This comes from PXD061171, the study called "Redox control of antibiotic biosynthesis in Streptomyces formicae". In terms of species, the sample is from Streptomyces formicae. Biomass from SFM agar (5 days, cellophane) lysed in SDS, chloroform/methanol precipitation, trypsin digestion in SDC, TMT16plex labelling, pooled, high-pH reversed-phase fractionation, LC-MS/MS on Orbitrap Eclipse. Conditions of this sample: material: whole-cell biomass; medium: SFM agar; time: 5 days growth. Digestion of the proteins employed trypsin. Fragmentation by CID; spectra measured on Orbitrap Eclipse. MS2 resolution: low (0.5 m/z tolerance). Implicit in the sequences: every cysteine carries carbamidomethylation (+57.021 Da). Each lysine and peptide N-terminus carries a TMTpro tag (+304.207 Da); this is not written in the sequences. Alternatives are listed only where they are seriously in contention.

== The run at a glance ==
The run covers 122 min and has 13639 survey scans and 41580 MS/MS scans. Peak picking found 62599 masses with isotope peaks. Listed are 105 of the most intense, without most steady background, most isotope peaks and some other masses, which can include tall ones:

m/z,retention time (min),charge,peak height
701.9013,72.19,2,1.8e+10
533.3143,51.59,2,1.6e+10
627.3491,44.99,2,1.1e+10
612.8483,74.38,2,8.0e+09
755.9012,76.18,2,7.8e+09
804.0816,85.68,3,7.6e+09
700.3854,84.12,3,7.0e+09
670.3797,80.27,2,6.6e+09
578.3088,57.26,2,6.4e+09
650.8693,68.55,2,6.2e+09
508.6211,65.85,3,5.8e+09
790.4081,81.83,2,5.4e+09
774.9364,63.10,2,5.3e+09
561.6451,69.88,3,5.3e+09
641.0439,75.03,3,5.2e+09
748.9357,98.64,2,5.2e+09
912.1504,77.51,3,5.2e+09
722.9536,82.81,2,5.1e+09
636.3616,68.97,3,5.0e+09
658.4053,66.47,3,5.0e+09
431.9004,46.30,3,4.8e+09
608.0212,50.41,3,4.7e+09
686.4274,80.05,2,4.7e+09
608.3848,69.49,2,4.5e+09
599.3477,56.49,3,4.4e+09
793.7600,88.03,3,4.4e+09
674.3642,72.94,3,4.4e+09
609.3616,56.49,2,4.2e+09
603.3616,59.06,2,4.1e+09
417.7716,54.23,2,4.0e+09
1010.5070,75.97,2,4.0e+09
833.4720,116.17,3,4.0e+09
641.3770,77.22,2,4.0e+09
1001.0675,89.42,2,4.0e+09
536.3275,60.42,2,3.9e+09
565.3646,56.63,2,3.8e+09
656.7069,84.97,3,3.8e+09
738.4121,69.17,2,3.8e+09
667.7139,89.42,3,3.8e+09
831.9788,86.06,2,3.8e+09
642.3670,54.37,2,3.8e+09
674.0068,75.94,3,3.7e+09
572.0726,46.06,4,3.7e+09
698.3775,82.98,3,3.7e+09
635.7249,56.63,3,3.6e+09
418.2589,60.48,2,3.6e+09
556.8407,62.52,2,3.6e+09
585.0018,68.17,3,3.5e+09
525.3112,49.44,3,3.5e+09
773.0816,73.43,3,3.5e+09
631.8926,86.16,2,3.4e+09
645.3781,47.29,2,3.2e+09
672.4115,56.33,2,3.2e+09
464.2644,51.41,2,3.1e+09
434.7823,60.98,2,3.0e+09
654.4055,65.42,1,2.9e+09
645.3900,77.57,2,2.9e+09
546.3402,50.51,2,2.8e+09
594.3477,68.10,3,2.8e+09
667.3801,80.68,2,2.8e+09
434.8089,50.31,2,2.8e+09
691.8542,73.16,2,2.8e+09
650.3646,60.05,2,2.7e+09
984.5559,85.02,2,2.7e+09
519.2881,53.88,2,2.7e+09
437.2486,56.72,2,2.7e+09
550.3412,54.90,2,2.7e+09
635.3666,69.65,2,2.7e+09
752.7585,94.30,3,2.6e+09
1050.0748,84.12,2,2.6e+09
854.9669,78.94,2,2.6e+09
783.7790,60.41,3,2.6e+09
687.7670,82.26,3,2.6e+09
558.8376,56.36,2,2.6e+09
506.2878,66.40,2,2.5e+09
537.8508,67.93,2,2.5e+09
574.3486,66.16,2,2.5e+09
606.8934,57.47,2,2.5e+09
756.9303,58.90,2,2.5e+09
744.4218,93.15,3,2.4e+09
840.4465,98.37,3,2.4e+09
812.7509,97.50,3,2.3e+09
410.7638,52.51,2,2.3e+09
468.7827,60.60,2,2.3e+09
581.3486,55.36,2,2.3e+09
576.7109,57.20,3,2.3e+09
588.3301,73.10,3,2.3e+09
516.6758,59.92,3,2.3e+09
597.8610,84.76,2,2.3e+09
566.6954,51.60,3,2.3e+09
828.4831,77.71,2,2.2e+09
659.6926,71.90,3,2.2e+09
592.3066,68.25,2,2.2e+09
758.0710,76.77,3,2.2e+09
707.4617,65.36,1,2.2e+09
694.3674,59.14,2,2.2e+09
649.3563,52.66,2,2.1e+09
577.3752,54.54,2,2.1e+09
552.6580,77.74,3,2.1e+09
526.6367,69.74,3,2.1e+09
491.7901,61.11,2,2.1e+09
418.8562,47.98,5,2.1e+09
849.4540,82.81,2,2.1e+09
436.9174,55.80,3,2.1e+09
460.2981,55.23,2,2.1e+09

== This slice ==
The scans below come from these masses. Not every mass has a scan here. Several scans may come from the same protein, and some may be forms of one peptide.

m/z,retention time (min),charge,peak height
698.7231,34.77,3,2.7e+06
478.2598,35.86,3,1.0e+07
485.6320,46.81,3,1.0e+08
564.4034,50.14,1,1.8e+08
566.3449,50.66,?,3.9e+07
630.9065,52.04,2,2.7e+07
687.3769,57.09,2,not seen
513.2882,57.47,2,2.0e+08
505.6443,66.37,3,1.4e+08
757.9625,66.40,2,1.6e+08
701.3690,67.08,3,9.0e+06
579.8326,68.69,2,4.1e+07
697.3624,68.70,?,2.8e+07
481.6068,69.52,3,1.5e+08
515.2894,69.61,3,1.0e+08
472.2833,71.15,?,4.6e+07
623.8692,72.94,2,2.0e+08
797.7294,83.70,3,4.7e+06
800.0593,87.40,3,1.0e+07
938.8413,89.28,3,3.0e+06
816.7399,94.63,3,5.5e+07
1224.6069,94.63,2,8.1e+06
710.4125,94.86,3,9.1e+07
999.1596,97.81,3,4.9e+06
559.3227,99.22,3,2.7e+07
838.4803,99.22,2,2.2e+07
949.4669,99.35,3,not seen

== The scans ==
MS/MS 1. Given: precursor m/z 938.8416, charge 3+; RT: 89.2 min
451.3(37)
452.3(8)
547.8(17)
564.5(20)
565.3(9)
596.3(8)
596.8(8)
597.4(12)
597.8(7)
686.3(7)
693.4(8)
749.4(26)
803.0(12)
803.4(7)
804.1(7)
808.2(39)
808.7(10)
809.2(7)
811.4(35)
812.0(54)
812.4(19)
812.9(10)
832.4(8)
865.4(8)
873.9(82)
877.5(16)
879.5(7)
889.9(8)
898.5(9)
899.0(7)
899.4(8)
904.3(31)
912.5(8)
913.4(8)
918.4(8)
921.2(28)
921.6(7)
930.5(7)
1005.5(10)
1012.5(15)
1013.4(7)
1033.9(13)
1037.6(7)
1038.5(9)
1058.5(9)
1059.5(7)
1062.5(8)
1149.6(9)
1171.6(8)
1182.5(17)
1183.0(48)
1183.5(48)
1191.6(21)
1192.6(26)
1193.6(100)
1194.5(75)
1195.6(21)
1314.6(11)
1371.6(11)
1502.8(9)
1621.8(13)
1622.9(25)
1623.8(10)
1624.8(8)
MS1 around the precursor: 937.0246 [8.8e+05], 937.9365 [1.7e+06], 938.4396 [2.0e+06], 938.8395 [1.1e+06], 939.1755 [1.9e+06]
Labelled peaks:
451.3	y1
564.5	y2
749.4	y4
877.5	y5
1005.5	y6
1191.6	y7
596.3	y7++
1621.8	y11
812.0	y11++
889.9	y13++
693.4	b4
879.5	b6
1037.6	b8
547.8	b9++
1193.6	b10
597.4	b10++
1033.9	b17++
1062.5	b18++
1183.0	b20++
452.3	y1 isotope
565.3	y2 isotope
1194.5	b10 isotope
Suggested sequence: M[+15.9949]AGLADSAGVPFSVWQQGQLK
How sure: 99%
From: Putative hydroxylase (KY5_7069, A0A291QKN3)

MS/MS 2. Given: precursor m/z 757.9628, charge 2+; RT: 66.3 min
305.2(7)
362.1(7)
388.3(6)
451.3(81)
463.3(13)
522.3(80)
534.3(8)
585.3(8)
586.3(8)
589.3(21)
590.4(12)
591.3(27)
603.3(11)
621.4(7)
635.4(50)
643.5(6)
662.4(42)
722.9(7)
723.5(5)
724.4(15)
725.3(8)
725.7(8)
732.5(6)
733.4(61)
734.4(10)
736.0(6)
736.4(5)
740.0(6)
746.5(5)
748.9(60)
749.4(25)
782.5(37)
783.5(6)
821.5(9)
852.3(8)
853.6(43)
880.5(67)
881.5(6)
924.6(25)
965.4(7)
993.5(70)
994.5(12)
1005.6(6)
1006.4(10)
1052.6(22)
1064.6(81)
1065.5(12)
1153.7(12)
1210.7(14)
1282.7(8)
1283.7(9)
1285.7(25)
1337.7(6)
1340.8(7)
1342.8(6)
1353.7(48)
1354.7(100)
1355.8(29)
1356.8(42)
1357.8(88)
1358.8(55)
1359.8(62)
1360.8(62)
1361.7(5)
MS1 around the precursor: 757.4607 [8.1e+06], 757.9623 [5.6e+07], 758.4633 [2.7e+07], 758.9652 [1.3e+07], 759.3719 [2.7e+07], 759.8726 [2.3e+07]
Labelled peaks:
451.3	y1
522.3	y2
635.4	y3
782.5	y4
853.6	y5
924.6	y6
1052.6	y7
1153.7	y8
362.1	b1
463.3	b2
591.3	b3
662.4	b4
733.4	b5
880.5	b6
993.5	b7
1064.6	b8
748.9	prec-H2O++
734.4	b5 isotope
783.5	y4 isotope
881.5	b6 isotope
994.5	b7 isotope
1065.5	b8 isotope
Suggested sequence: GTQAAFLAK
How sure: 99%
From: Adenylate kinase (adk, A0A291QEC6)

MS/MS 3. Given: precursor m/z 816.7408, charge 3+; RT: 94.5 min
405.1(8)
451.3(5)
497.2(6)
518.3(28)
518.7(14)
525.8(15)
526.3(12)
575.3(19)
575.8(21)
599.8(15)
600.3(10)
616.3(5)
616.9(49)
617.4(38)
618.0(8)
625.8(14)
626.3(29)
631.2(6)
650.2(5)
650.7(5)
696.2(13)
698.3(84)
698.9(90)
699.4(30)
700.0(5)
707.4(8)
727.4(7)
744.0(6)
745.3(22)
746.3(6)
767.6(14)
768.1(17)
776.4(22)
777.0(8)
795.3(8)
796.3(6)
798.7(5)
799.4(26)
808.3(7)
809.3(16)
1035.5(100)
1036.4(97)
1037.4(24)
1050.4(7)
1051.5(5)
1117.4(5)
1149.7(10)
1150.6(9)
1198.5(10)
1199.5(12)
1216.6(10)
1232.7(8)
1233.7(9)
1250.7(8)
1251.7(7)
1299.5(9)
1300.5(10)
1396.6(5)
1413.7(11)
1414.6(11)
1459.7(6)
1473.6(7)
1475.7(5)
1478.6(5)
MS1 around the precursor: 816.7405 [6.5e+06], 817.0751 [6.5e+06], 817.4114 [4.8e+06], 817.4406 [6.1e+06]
Labelled peaks:
809.3	y6
405.1	y6++
1035.5	y8
518.3	y8++
1198.5	y9
599.8	y9++
1299.5	y10
525.8	b7++
1149.7	b8
1250.7	b9
626.3	b9++
1413.7	b10
707.4	b10++
1232.7	b9-H2O
616.9	b9-H2O++
698.9	b10-H2O++
1150.6	b8 isotope
1251.7	b9 isotope
1414.6	b10 isotope
Suggested sequence: LLFDAEGVTYPEPFDM[+15.9949]QR
How sure: 90%
From: Iron utilization protein (KY5_1423, A0A291Q3Y7)

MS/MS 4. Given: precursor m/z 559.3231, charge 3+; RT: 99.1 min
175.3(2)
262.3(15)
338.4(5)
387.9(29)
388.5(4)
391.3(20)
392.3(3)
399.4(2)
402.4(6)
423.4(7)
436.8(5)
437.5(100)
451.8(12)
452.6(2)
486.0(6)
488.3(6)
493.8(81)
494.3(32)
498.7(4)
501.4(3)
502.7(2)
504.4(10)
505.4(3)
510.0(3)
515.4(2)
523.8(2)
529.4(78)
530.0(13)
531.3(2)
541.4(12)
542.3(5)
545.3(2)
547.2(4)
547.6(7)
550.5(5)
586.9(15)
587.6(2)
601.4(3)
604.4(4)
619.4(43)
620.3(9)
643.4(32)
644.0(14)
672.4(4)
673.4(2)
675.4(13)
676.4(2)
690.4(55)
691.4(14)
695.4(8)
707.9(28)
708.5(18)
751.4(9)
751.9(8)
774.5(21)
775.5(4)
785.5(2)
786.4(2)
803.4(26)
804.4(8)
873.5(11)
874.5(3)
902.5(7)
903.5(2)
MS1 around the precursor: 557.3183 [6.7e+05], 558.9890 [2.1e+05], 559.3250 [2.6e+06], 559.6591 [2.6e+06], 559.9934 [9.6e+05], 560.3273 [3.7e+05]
Labelled peaks:
175.3	y1
262.3	y2
391.3	y3
504.4	y4
619.4	y5
690.4	y6
803.4	y7
402.4	y7++
902.5	y8
451.8	y8++
501.4	y9++
604.4	b3
675.4	b4
774.5	b5
387.9	b5++
873.5	b6
437.5	b6++
493.8	b7++
529.4	b8++
643.4	b10++
707.9	b11++
751.4	b12++
601.4	y5-H2O
672.4	y6-H2O
785.5	y7-H2O
392.3	y3 isotope
620.3	y5 isotope
673.4	y6-H2O isotope
676.4	b4 isotope
691.4	y6 isotope
775.5	b5 isotope
804.4	y7 isotope
874.5	b6 isotope
903.5	y8 isotope
Suggested sequence: EAVAVVLADLESR
How sure: 99%
From: Uncharacterized protein (KY5_1671c, A0A291Q4R8)

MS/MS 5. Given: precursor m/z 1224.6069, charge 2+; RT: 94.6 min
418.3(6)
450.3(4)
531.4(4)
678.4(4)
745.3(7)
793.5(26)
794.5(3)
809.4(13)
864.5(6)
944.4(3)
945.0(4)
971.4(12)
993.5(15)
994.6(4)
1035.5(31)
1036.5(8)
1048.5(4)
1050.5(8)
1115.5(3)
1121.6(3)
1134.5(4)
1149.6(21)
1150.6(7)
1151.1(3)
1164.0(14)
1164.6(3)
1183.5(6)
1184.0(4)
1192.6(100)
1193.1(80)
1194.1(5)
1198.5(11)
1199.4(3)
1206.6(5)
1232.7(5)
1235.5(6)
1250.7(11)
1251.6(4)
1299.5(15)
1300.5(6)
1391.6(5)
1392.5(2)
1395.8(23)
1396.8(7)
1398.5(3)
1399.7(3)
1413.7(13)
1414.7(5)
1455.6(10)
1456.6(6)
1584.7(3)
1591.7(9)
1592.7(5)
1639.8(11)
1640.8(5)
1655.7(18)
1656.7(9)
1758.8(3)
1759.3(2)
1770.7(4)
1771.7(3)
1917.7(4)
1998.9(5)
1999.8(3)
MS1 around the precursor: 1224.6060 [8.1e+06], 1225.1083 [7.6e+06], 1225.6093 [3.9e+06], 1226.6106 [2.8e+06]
The same neutral mass as scan 3, in a different charge state and at about the same time. Recurring here: scan 3's b8, b9, b10, y6, y8, y9 and y10.
Labelled peaks:
450.3	y3
809.4	y6
1035.5	y8
1198.5	y9
1299.5	y10
1398.5	y11
1455.6	y12
1584.7	y13
1655.7	y14
1770.7	y15
1917.7	y16
418.3	b1
531.4	b2
678.4	b3
793.5	b4
864.5	b5
993.5	b6
1050.5	b7
1149.6	b8
1250.7	b9
1413.7	b10
1639.8	b12
1998.9	b15
1232.7	b9-H2O
1395.8	b10-H2O
1121.6	a8
794.5	b4 isotope
994.6	b6 isotope
1036.5	y8 isotope
1150.6	b8 isotope
1199.4	y9 isotope
1251.6	b9 isotope
1300.5	y10 isotope
1396.8	b10-H2O isotope
1399.7	y11 isotope
1414.7	b10 isotope
1456.6	y12 isotope
1640.8	b12 isotope
1656.7	y14 isotope
1771.7	y15 isotope
1999.8	b15 isotope
Suggested sequence: LLFDAEGVTYPEPFDM[+15.9949]QR
How sure: 99%
From: Iron utilization protein (KY5_1423, A0A291Q3Y7)

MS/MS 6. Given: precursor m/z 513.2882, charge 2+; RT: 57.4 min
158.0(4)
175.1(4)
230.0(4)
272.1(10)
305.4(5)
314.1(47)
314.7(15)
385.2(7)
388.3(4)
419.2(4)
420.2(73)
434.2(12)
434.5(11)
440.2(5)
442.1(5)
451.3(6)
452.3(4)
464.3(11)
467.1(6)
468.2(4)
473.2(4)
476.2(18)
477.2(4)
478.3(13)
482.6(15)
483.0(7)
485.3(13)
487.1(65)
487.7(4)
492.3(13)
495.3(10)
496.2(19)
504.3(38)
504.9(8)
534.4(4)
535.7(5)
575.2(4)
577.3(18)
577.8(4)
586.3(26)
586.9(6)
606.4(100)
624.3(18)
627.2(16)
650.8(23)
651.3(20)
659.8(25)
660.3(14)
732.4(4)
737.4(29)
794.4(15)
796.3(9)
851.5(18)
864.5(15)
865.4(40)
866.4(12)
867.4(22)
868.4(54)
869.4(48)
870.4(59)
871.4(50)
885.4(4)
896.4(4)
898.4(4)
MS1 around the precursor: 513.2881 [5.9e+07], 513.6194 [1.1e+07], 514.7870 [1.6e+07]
Labelled peaks:
175.1	y1
606.4	y6
420.2	b1
477.2	b2
624.3	b3
737.4	b4
794.4	b5
851.5	b6
158.0	y1-NH3
272.1	y3-NH3
385.2	y4-NH3
504.3	prec-H2O++
Suggested sequence: DGFLGGR
How sure: 95%
From: Uncharacterized protein (KY5_5994, A0A291QHD9)

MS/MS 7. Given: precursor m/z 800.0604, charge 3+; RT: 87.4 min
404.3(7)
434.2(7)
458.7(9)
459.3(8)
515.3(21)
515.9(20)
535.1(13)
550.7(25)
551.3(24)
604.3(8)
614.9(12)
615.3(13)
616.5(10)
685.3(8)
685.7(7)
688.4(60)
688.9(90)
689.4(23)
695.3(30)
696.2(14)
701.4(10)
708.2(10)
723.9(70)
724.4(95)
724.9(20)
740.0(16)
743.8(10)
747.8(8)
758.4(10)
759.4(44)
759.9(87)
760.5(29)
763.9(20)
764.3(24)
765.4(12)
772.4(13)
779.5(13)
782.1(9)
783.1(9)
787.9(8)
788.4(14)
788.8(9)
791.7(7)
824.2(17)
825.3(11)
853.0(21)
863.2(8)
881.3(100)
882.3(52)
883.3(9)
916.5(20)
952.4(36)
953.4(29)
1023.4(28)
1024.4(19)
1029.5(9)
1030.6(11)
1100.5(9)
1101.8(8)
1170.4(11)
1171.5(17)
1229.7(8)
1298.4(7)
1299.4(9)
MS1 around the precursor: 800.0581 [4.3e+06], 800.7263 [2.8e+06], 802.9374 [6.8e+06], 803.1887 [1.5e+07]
Labelled peaks:
434.2	y3
535.1	y4
695.3	y5
824.2	y6
881.3	y7
952.4	y8
1023.4	y9
1170.4	y10
1298.4	y11
685.3	y12++
404.3	b1
916.5	b7
1029.5	b8
615.3	b10++
688.9	b11++
724.4	b12++
759.9	b13++
787.9	b14++
853.0	b15++
863.2	y16++ or y7-H2O
696.2	y5 isotope
825.3	y6 isotope
882.3	y7 isotope
1024.4	y9 isotope
Suggested sequence: VVLGGEGLAQFAAGECTDHY
How sure: 99%
From: Iron utilization protein (KY5_1423, A0A291Q3Y7)

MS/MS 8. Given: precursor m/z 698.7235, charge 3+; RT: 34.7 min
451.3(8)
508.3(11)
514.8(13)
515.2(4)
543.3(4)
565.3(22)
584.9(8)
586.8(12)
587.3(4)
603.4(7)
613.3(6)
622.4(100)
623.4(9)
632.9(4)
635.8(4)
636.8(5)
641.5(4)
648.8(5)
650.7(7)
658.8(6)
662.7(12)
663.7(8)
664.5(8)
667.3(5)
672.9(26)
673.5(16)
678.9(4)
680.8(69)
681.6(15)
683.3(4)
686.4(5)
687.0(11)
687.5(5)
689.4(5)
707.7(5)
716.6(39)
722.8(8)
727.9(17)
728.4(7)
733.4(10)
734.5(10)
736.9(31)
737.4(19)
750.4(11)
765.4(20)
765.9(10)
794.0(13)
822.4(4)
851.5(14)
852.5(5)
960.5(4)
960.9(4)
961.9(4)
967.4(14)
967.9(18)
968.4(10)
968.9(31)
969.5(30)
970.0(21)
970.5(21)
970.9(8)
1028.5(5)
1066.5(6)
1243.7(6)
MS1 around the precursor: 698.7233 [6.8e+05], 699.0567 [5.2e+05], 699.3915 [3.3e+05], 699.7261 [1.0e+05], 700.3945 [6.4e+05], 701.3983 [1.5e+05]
Labelled peaks:
451.3	y1
508.3	y2
565.3	y3
750.4	y5
851.5	y6
1066.5	y9
662.7	y11++
603.4	b3
1028.5	b7
514.8	b7++
543.3	b8++
586.8	b9++
1243.7	b10
672.9	b11++
736.9	b12++
765.4	b13++
794.0	b14++
822.4	b15++
733.4	y5-NH3
727.9	b12-H2O++
622.4	y4 or b10++
852.5	y6 isotope
Suggested sequence: RAAPAQEGSATQGGGK
How sure: 99%
From: Uncharacterized protein (KY5_1671c, A0A291Q4R8)

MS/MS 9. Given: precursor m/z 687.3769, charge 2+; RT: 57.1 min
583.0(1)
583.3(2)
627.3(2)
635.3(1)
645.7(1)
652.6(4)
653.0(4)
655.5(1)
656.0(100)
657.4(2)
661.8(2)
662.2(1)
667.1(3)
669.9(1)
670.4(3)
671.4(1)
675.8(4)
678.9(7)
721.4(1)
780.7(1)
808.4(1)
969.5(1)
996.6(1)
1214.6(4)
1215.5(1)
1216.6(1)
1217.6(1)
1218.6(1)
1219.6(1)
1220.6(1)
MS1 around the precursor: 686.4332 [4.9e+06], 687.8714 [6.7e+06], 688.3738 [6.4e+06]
Labelled peaks: none made
Suggested sequence: unidentified

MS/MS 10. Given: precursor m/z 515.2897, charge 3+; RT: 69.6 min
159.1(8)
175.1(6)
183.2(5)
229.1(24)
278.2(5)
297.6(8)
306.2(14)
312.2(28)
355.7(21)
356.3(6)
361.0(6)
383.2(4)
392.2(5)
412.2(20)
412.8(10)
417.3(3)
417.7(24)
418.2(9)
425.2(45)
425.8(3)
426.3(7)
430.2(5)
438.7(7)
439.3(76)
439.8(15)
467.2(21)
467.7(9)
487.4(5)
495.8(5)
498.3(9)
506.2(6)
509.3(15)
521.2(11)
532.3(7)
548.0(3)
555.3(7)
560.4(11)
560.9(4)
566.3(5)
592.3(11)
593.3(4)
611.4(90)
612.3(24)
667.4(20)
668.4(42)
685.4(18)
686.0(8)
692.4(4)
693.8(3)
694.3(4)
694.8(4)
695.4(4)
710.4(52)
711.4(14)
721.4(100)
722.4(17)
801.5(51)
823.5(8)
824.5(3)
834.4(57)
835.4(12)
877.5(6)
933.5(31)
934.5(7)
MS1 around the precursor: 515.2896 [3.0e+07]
Labelled peaks:
175.1	y1
312.2	y2
425.2	y3
611.4	y4
306.2	y4++
710.4	y5
355.7	y5++
823.5	y6
412.2	y6++
521.2	b2
592.3	b3
721.4	b4
834.4	b5
417.7	b5++
933.5	b6
467.2	b6++
560.4	b7++
685.4	b9++
509.3	prec-H2O+++
159.1	W immonium
612.3	y4 isotope
711.4	y5 isotope
722.4	b4 isotope
824.5	y6 isotope
835.4	b5 isotope
Suggested sequence: TDAEIVWLHR
How sure: 99%
From: Iron utilization protein (KY5_1423, A0A291Q3Y7)

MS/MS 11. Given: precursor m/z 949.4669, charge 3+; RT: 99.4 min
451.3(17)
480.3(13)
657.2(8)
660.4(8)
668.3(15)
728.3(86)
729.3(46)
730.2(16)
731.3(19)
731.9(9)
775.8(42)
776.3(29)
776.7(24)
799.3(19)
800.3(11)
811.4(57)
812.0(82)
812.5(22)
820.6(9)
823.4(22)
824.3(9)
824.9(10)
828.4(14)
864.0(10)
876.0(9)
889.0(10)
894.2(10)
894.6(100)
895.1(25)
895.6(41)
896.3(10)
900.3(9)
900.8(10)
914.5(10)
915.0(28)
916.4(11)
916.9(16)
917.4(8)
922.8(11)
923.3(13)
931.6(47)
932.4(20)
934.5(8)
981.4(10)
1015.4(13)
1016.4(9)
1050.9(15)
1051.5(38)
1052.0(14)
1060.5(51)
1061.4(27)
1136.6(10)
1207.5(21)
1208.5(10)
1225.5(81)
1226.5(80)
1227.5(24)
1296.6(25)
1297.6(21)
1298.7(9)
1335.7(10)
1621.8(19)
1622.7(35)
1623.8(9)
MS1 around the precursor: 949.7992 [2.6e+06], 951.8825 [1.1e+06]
Labelled peaks:
728.3	y6
799.3	y7
1015.4	y9
1225.5	y11
1296.6	y12
660.4	b3
823.4	b4
894.6	b5
1335.7	b10
775.8	b13++
1621.8	b14
811.4	b14++
916.9	b16++
981.4	b17++
1207.5	y11-H2O
1060.5	b19++ or b7-H2O
729.3	y6 isotope
800.3	y7 isotope
824.3	b4 isotope
1016.4	y9 isotope
1208.5	y11-H2O isotope
1297.6	y12 isotope
Suggested sequence: LEIYAPSGAESGAAPIESAPTCGFF
How sure: 90%
From: VOC domain-containing protein (KY5_2772c, A0A291Q7M4)

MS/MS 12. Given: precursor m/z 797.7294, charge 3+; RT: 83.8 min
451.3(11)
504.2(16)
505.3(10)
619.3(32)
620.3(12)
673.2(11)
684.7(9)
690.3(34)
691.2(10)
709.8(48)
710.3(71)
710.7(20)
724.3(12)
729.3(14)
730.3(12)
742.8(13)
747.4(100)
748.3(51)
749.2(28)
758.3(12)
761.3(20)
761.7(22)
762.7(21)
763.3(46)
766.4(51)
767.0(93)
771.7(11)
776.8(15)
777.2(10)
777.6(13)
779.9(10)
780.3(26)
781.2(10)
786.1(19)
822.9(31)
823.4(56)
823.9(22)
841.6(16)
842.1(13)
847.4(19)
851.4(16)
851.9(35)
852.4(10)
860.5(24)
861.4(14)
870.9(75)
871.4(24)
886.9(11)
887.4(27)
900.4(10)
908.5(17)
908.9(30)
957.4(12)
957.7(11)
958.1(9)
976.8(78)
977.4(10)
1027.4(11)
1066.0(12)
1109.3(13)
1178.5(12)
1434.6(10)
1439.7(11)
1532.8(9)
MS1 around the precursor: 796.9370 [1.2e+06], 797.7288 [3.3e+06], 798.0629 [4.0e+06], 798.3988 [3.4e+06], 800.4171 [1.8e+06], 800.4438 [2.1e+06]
Labelled peaks:
504.2	y5
619.3	y6
690.3	y7
747.4	y8
860.5	y9
1027.4	b8
710.3	b11++
766.4	b12++
823.4	b13++
851.9	b14++
887.4	b15++
1066.0	b19++
1109.3	b20++
673.2	y7-NH3
729.3	y8-H2O
620.3	y6 isotope
691.2	y7 isotope
748.3	y8 isotope
861.4	y9 isotope
Suggested sequence: FSDGTSGAYDLLIGADGQGSR
How sure: 90%
From: FAD-binding domain-containing protein (KY5_7557, A0A291QMA7)

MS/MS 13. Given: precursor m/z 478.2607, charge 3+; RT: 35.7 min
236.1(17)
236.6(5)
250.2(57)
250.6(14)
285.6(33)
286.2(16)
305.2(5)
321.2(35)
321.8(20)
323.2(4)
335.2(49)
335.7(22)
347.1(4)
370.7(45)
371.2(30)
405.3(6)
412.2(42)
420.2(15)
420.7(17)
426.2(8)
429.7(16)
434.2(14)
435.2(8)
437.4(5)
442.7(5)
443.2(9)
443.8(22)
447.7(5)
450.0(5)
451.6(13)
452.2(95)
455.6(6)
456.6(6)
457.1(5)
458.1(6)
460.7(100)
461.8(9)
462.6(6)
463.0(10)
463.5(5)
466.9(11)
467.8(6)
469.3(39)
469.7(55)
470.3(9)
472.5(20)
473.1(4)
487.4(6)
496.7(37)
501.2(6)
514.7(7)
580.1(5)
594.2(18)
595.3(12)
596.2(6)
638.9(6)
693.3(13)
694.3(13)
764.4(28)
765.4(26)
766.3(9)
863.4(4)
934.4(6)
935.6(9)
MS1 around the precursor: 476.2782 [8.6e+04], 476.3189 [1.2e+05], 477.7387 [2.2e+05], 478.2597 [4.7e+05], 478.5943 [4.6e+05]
Labelled peaks: none made
Suggested sequence: no confident match

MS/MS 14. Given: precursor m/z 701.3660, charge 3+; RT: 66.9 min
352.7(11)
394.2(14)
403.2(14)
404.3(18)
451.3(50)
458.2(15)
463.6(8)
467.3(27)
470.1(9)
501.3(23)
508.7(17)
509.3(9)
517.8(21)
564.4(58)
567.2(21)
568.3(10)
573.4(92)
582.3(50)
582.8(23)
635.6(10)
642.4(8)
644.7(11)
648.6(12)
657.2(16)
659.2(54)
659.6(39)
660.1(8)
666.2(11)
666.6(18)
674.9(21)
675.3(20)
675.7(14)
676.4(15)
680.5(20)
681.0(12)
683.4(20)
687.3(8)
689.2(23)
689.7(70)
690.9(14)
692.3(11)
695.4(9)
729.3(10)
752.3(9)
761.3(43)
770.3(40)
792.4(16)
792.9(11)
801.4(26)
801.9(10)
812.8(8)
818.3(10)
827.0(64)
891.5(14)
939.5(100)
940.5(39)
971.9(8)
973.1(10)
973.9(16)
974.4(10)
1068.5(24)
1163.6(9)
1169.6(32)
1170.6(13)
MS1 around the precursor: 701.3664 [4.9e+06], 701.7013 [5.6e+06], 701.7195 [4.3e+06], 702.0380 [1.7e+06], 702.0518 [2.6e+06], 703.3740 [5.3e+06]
Labelled peaks:
501.3	y3
729.3	y5
939.5	y7
1068.5	y8
1169.6	y9
404.3	b1
352.7	b3++
467.3	b5++
517.8	b6++
1163.6	b7
582.3	b7++
801.4	b11++
573.4	b7-H2O++
792.4	b11-H2O++
567.2	y13+++ or b2
695.4	prec-H2O+++
940.5	y7 isotope
1170.6	y9 isotope
Suggested sequence: VYHTQTEPIIDYYR
How sure: 99%
From: Adenylate kinase (adk, A0A291QEC6)

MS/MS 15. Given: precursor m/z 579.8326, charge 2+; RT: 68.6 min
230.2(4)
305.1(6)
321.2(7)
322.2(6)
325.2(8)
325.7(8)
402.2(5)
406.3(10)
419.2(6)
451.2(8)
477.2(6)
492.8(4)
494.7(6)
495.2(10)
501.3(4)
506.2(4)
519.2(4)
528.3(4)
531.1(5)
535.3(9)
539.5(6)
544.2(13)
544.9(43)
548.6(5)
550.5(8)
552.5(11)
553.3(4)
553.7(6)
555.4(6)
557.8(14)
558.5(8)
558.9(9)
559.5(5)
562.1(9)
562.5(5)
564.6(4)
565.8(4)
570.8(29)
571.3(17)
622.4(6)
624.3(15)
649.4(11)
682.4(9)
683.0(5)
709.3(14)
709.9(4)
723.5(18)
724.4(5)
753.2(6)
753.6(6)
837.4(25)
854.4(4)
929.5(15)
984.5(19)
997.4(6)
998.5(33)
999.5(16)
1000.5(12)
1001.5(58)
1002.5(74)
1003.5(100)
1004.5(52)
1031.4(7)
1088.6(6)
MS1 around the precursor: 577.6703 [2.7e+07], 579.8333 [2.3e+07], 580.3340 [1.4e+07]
Labelled peaks:
322.2	y2
535.3	y4
682.4	y5
753.6	y6
406.3	b1
477.2	b2
624.3	b3
723.5	b4
837.4	b5
984.5	b6
305.1	y2-NH3
419.2	y3-NH3
570.8	prec-H2O++
724.4	b4 isotope
Suggested sequence: TAFVNFR
How sure: 99%
From: Peptidase M24 domain-containing protein (KY5_3992, A0A291QB20)

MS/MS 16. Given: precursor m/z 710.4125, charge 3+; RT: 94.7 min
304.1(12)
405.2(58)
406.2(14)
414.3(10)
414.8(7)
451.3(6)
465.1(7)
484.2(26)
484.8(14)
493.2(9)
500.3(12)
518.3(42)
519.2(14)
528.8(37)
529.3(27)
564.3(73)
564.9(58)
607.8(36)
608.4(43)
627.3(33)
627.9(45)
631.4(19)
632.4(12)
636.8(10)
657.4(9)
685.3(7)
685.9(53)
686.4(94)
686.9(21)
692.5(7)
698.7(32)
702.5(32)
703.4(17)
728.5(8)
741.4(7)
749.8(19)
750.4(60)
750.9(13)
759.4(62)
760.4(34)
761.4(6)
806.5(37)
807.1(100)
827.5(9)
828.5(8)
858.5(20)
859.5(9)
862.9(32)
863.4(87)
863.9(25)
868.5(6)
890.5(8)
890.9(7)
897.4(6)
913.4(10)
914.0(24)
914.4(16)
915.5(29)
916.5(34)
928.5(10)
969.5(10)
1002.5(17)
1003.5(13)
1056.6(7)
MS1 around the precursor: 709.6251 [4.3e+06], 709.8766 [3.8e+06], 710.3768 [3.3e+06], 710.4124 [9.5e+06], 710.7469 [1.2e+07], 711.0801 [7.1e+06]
Labelled peaks: none made
Suggested sequence: unassigned

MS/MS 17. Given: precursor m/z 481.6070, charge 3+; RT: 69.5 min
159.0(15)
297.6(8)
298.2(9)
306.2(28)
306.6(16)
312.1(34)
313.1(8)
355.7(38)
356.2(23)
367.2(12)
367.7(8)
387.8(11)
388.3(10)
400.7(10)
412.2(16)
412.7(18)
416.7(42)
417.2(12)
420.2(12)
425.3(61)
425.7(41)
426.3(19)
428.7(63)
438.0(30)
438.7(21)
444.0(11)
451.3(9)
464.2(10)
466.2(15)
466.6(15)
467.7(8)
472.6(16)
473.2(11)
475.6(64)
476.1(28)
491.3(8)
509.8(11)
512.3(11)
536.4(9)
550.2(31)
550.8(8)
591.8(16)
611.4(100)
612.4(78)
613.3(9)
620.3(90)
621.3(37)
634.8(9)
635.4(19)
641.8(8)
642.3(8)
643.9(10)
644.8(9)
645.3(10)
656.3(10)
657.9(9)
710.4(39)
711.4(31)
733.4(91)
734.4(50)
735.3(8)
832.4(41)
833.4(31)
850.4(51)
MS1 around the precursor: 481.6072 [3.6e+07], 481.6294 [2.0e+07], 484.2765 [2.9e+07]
Against scan 10, the neutral mass is about 101.05 Da lighter. Shared peaks include that scan's y2, y3, y4, y4++, y5, y5++ and y6++. Shifted by that mass, divided by the ion's charge: that scan's b2 to 420.2 (b1 here), b3 to 491.3 (b2 here), b4 to 620.3 (b3 here), b5 to 733.4 (b4 here), b5++ to 367.2 (b4++ here).
Labelled peaks:
312.1	y2
425.3	y3
611.4	y4
306.2	y4++
710.4	y5
355.7	y5++
412.7	y6++
512.3	y8++
420.2	b1
491.3	b2
620.3	b3
733.4	b4
367.2	b4++
832.4	b5
416.7	b5++
509.8	b6++
634.8	b8++
475.6	prec-H2O+++
159.0	W immonium
621.3	b3 isotope
734.4	b4 isotope
Suggested sequence: DAEIVWLHR
How sure: 99%
From: Iron utilization protein (KY5_1423, A0A291Q3Y7)

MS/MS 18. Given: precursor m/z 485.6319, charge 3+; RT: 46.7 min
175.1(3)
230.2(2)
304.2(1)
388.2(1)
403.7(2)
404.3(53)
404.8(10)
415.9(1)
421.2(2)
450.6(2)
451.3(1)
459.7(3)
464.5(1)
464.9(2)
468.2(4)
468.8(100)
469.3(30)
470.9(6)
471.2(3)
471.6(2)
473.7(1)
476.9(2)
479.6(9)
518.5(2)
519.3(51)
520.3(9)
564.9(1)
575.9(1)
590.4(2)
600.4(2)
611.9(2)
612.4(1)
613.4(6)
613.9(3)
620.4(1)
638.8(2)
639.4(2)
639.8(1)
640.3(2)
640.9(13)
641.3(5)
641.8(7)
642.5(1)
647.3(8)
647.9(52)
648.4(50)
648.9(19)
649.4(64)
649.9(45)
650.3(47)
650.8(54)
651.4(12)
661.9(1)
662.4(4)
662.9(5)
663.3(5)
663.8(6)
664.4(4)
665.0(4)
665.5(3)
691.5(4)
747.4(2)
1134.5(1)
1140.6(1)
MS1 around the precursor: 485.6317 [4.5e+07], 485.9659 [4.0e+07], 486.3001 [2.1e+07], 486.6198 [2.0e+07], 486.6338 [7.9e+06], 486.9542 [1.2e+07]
Labelled peaks:
175.1	y1
468.8	y5++
519.3	b2
648.4	b3
640.9	b6++
691.5	y3-NH3
459.7	y5-H2O++
404.3	b1 or y4++
479.6	prec-H2O+++
520.3	b2 isotope
Suggested sequence: VDEVTKR
How sure: 99%
From: Adenylate kinase (adk, A0A291QEC6)

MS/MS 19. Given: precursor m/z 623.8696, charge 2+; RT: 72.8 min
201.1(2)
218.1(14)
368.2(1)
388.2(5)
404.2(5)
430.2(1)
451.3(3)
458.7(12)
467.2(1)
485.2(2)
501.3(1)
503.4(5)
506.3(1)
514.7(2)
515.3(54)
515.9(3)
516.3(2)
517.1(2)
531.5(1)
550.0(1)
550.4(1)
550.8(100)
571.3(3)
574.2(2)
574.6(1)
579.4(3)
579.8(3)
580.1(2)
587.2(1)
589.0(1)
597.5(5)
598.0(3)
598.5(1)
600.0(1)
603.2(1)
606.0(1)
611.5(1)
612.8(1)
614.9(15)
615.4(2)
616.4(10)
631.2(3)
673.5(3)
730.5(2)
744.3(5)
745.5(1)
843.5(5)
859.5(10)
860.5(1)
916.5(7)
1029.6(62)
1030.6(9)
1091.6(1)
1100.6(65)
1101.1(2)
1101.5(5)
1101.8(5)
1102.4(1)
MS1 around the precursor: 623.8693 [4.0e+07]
Compared with scan 7, the neutral mass is about 1151.43 Da lighter. Shared peaks include that scan's b1, b7 and b8.
Labelled peaks:
218.1	y2
388.2	y4
574.2	y6
631.2	y7
744.3	y8
843.5	y9
404.2	b1
503.4	b2
616.4	b3
673.5	b4
730.5	b5
859.5	b6
916.5	b7
1029.6	b8
1100.6	b9
201.1	y2-NH3
614.9	prec-H2O++
745.5	y8 isotope
860.5	b6 isotope
1030.6	b8 isotope
Suggested sequence: VVLGGEGLAQ
How sure: 99%
From: Iron utilization protein (KY5_1423, A0A291Q3Y7)

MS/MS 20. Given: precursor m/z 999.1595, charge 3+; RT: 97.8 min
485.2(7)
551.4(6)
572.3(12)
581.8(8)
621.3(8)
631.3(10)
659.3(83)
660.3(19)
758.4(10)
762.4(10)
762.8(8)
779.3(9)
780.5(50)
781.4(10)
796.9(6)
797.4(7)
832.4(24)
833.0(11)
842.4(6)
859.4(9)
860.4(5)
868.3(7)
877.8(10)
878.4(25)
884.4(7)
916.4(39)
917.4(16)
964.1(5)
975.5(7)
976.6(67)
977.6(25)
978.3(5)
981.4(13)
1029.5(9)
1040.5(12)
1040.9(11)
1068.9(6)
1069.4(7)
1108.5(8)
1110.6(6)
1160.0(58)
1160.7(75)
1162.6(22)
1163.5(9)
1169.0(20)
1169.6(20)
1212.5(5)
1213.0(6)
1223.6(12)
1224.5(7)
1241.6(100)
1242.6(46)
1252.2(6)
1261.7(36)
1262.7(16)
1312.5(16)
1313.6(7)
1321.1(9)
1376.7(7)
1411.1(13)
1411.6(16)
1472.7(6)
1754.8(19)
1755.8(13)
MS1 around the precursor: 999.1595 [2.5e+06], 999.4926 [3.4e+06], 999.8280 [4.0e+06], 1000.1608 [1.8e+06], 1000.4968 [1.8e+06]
Labelled peaks:
485.2	y3
572.3	y4
659.3	y5
758.4	y6
859.4	y7
916.4	y8
1029.5	y9
1241.6	y11
621.3	y11++
1312.5	y12
1472.7	y13
868.3	y15++
1108.5	y19++
551.4	b2
780.5	b5
976.6	b7
1162.6	b8
581.8	b8++
1261.7	b9
1376.7	b10
1754.8	b13
878.4	b13++
1040.5	b16++
1068.9	b17++
1169.6	b19++
1212.5	b20++
1411.6	b23++
1110.6	b18-H2O++
1160.0	b19-H2O++
762.4	b5-H2O or b11++
1223.6	y11-H2O or y22++
1321.1	b22-H2O++ or b22-NH3++
660.3	y5 isotope
781.4	b5 isotope
860.4	y7 isotope
977.6	b7 isotope
1163.5	b8 isotope
1242.6	y11 isotope
1262.7	b9 isotope
1313.6	y12 isotope
1755.8	b13 isotope
Suggested sequence: FVTGAPVWVDM[+15.9949]CAPDLGTVSSFYR
How sure: 99%
From: Putative hydroxylase (KY5_7069, A0A291QKN3)

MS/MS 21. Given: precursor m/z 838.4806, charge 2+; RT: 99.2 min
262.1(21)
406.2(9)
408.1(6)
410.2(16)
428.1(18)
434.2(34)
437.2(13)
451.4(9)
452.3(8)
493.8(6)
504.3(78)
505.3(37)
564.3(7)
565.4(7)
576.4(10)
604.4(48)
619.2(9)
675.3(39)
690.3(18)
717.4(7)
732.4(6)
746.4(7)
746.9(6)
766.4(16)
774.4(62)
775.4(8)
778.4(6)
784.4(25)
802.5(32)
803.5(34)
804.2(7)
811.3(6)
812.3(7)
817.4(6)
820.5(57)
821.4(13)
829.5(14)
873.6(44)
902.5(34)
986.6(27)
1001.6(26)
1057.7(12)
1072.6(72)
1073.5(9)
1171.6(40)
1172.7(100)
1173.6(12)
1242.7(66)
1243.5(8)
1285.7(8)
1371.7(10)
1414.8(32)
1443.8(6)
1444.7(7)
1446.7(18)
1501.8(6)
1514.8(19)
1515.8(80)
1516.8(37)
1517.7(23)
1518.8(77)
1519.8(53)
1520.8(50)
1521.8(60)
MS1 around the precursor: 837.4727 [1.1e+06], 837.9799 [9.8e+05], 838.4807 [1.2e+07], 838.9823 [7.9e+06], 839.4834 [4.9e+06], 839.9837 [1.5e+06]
The same neutral mass as scan 4, at another charge and at about the same time. Recurring here: that scan's b5, b6, y2, y4, y5, y6, y7 and y8.
Labelled peaks:
262.1	y2
504.3	y4
619.2	y5
690.3	y6
803.5	y7
902.5	y8
1001.6	y9
1072.6	y10
1171.6	y11
1242.7	y12
434.2	b1
604.4	b3
675.3	b4
774.4	b5
873.6	b6
986.6	b7
1057.7	b8
1172.7	b9
1285.7	b10
1414.8	b11
1501.8	b12
406.2	a1
576.4	a3
746.4	a5
829.5	prec-H2O++
775.4	b5 isotope
1073.5	y10 isotope
1173.6	b9 isotope
1243.5	y12 isotope
Suggested sequence: EAVAVVLADLESR
How sure: 99%
From: Uncharacterized protein (KY5_1671c, A0A291Q4R8)

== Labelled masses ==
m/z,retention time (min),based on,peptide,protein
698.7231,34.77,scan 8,RAAPAQEGSATQGGGK,Uncharacterized protein (A0A291Q4R8)
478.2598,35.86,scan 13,unassigned,-
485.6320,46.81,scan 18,VDEVTKR,adk
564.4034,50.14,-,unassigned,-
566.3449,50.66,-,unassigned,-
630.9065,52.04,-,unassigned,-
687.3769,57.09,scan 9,unassigned,-
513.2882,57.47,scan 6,DGFLGGR,Uncharacterized protein (A0A291QHD9)
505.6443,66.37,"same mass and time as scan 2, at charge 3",GTQAAFLAK,adk
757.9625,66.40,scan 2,GTQAAFLAK,adk
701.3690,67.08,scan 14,VYHTQTEPIIDYYR,adk
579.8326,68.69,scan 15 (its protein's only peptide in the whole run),TAFVNFR,Peptidase M24 domain-containing protein (A0A291QB20) (rests on one peptide)
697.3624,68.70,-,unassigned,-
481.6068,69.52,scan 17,DAEIVWLHR,Iron utilization protein (A0A291Q3Y7)
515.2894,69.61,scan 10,TDAEIVWLHR,Iron utilization protein (A0A291Q3Y7)
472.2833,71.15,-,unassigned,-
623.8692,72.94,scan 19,VVLGGEGLAQ,Iron utilization protein (A0A291Q3Y7)
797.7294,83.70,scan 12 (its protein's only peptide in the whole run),FSDGTSGAYDLLIGADGQGSR,FAD-binding domain-containing protein (A0A291QMA7) (rests on one peptide)
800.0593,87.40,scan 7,VVLGGEGLAQFAAGECTDHY,Iron utilization protein (A0A291Q3Y7)
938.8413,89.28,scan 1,M[+15.9949]AGLADSAGVPFSVWQQGQLK,Putative hydroxylase (A0A291QKN3)
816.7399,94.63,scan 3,LLFDAEGVTYPEPFDM[+15.9949]QR,Iron utilization protein (A0A291Q3Y7)
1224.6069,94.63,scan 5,LLFDAEGVTYPEPFDM[+15.9949]QR,Iron utilization protein (A0A291Q3Y7)
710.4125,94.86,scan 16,unassigned,-
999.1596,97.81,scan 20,FVTGAPVWVDM[+15.9949]CAPDLGTVSSFYR,Putative hydroxylase (A0A291QKN3)
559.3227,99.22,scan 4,EAVAVVLADLESR,Uncharacterized protein (A0A291Q4R8)
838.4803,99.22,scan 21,EAVAVVLADLESR,Uncharacterized protein (A0A291Q4R8)
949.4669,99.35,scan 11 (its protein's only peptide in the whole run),LEIYAPSGAESGAAPIESAPTCGFF,VOC domain-containing protein (A0A291Q7M4) (rests on one peptide)

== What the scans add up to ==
- Scans 1 and 20: 2 peptides of Putative hydroxylase (KY5_7069, A0A291QKN3). These scans cover residues 6-29 and 107-127 of its 265 residues.
- Scans 2, 14 and 18: 3 peptides of Adenylate kinase (adk, A0A291QEC6). These scans cover residues 14-22, 175-188 and 202-208 of its 217 residues.
- Scans 3, 5, 7, 10, 17 and 19: 5 peptides of Iron utilization protein (KY5_1423, A0A291Q3Y7). These scans cover residues 30-49, 52-69 and 183-192 of its 278 residues.
- Scans 4, 8 and 21: 2 peptides of Uncharacterized protein (KY5_1671c, A0A291Q4R8). These scans cover residues 92-107 and 171-183 of its 196 residues.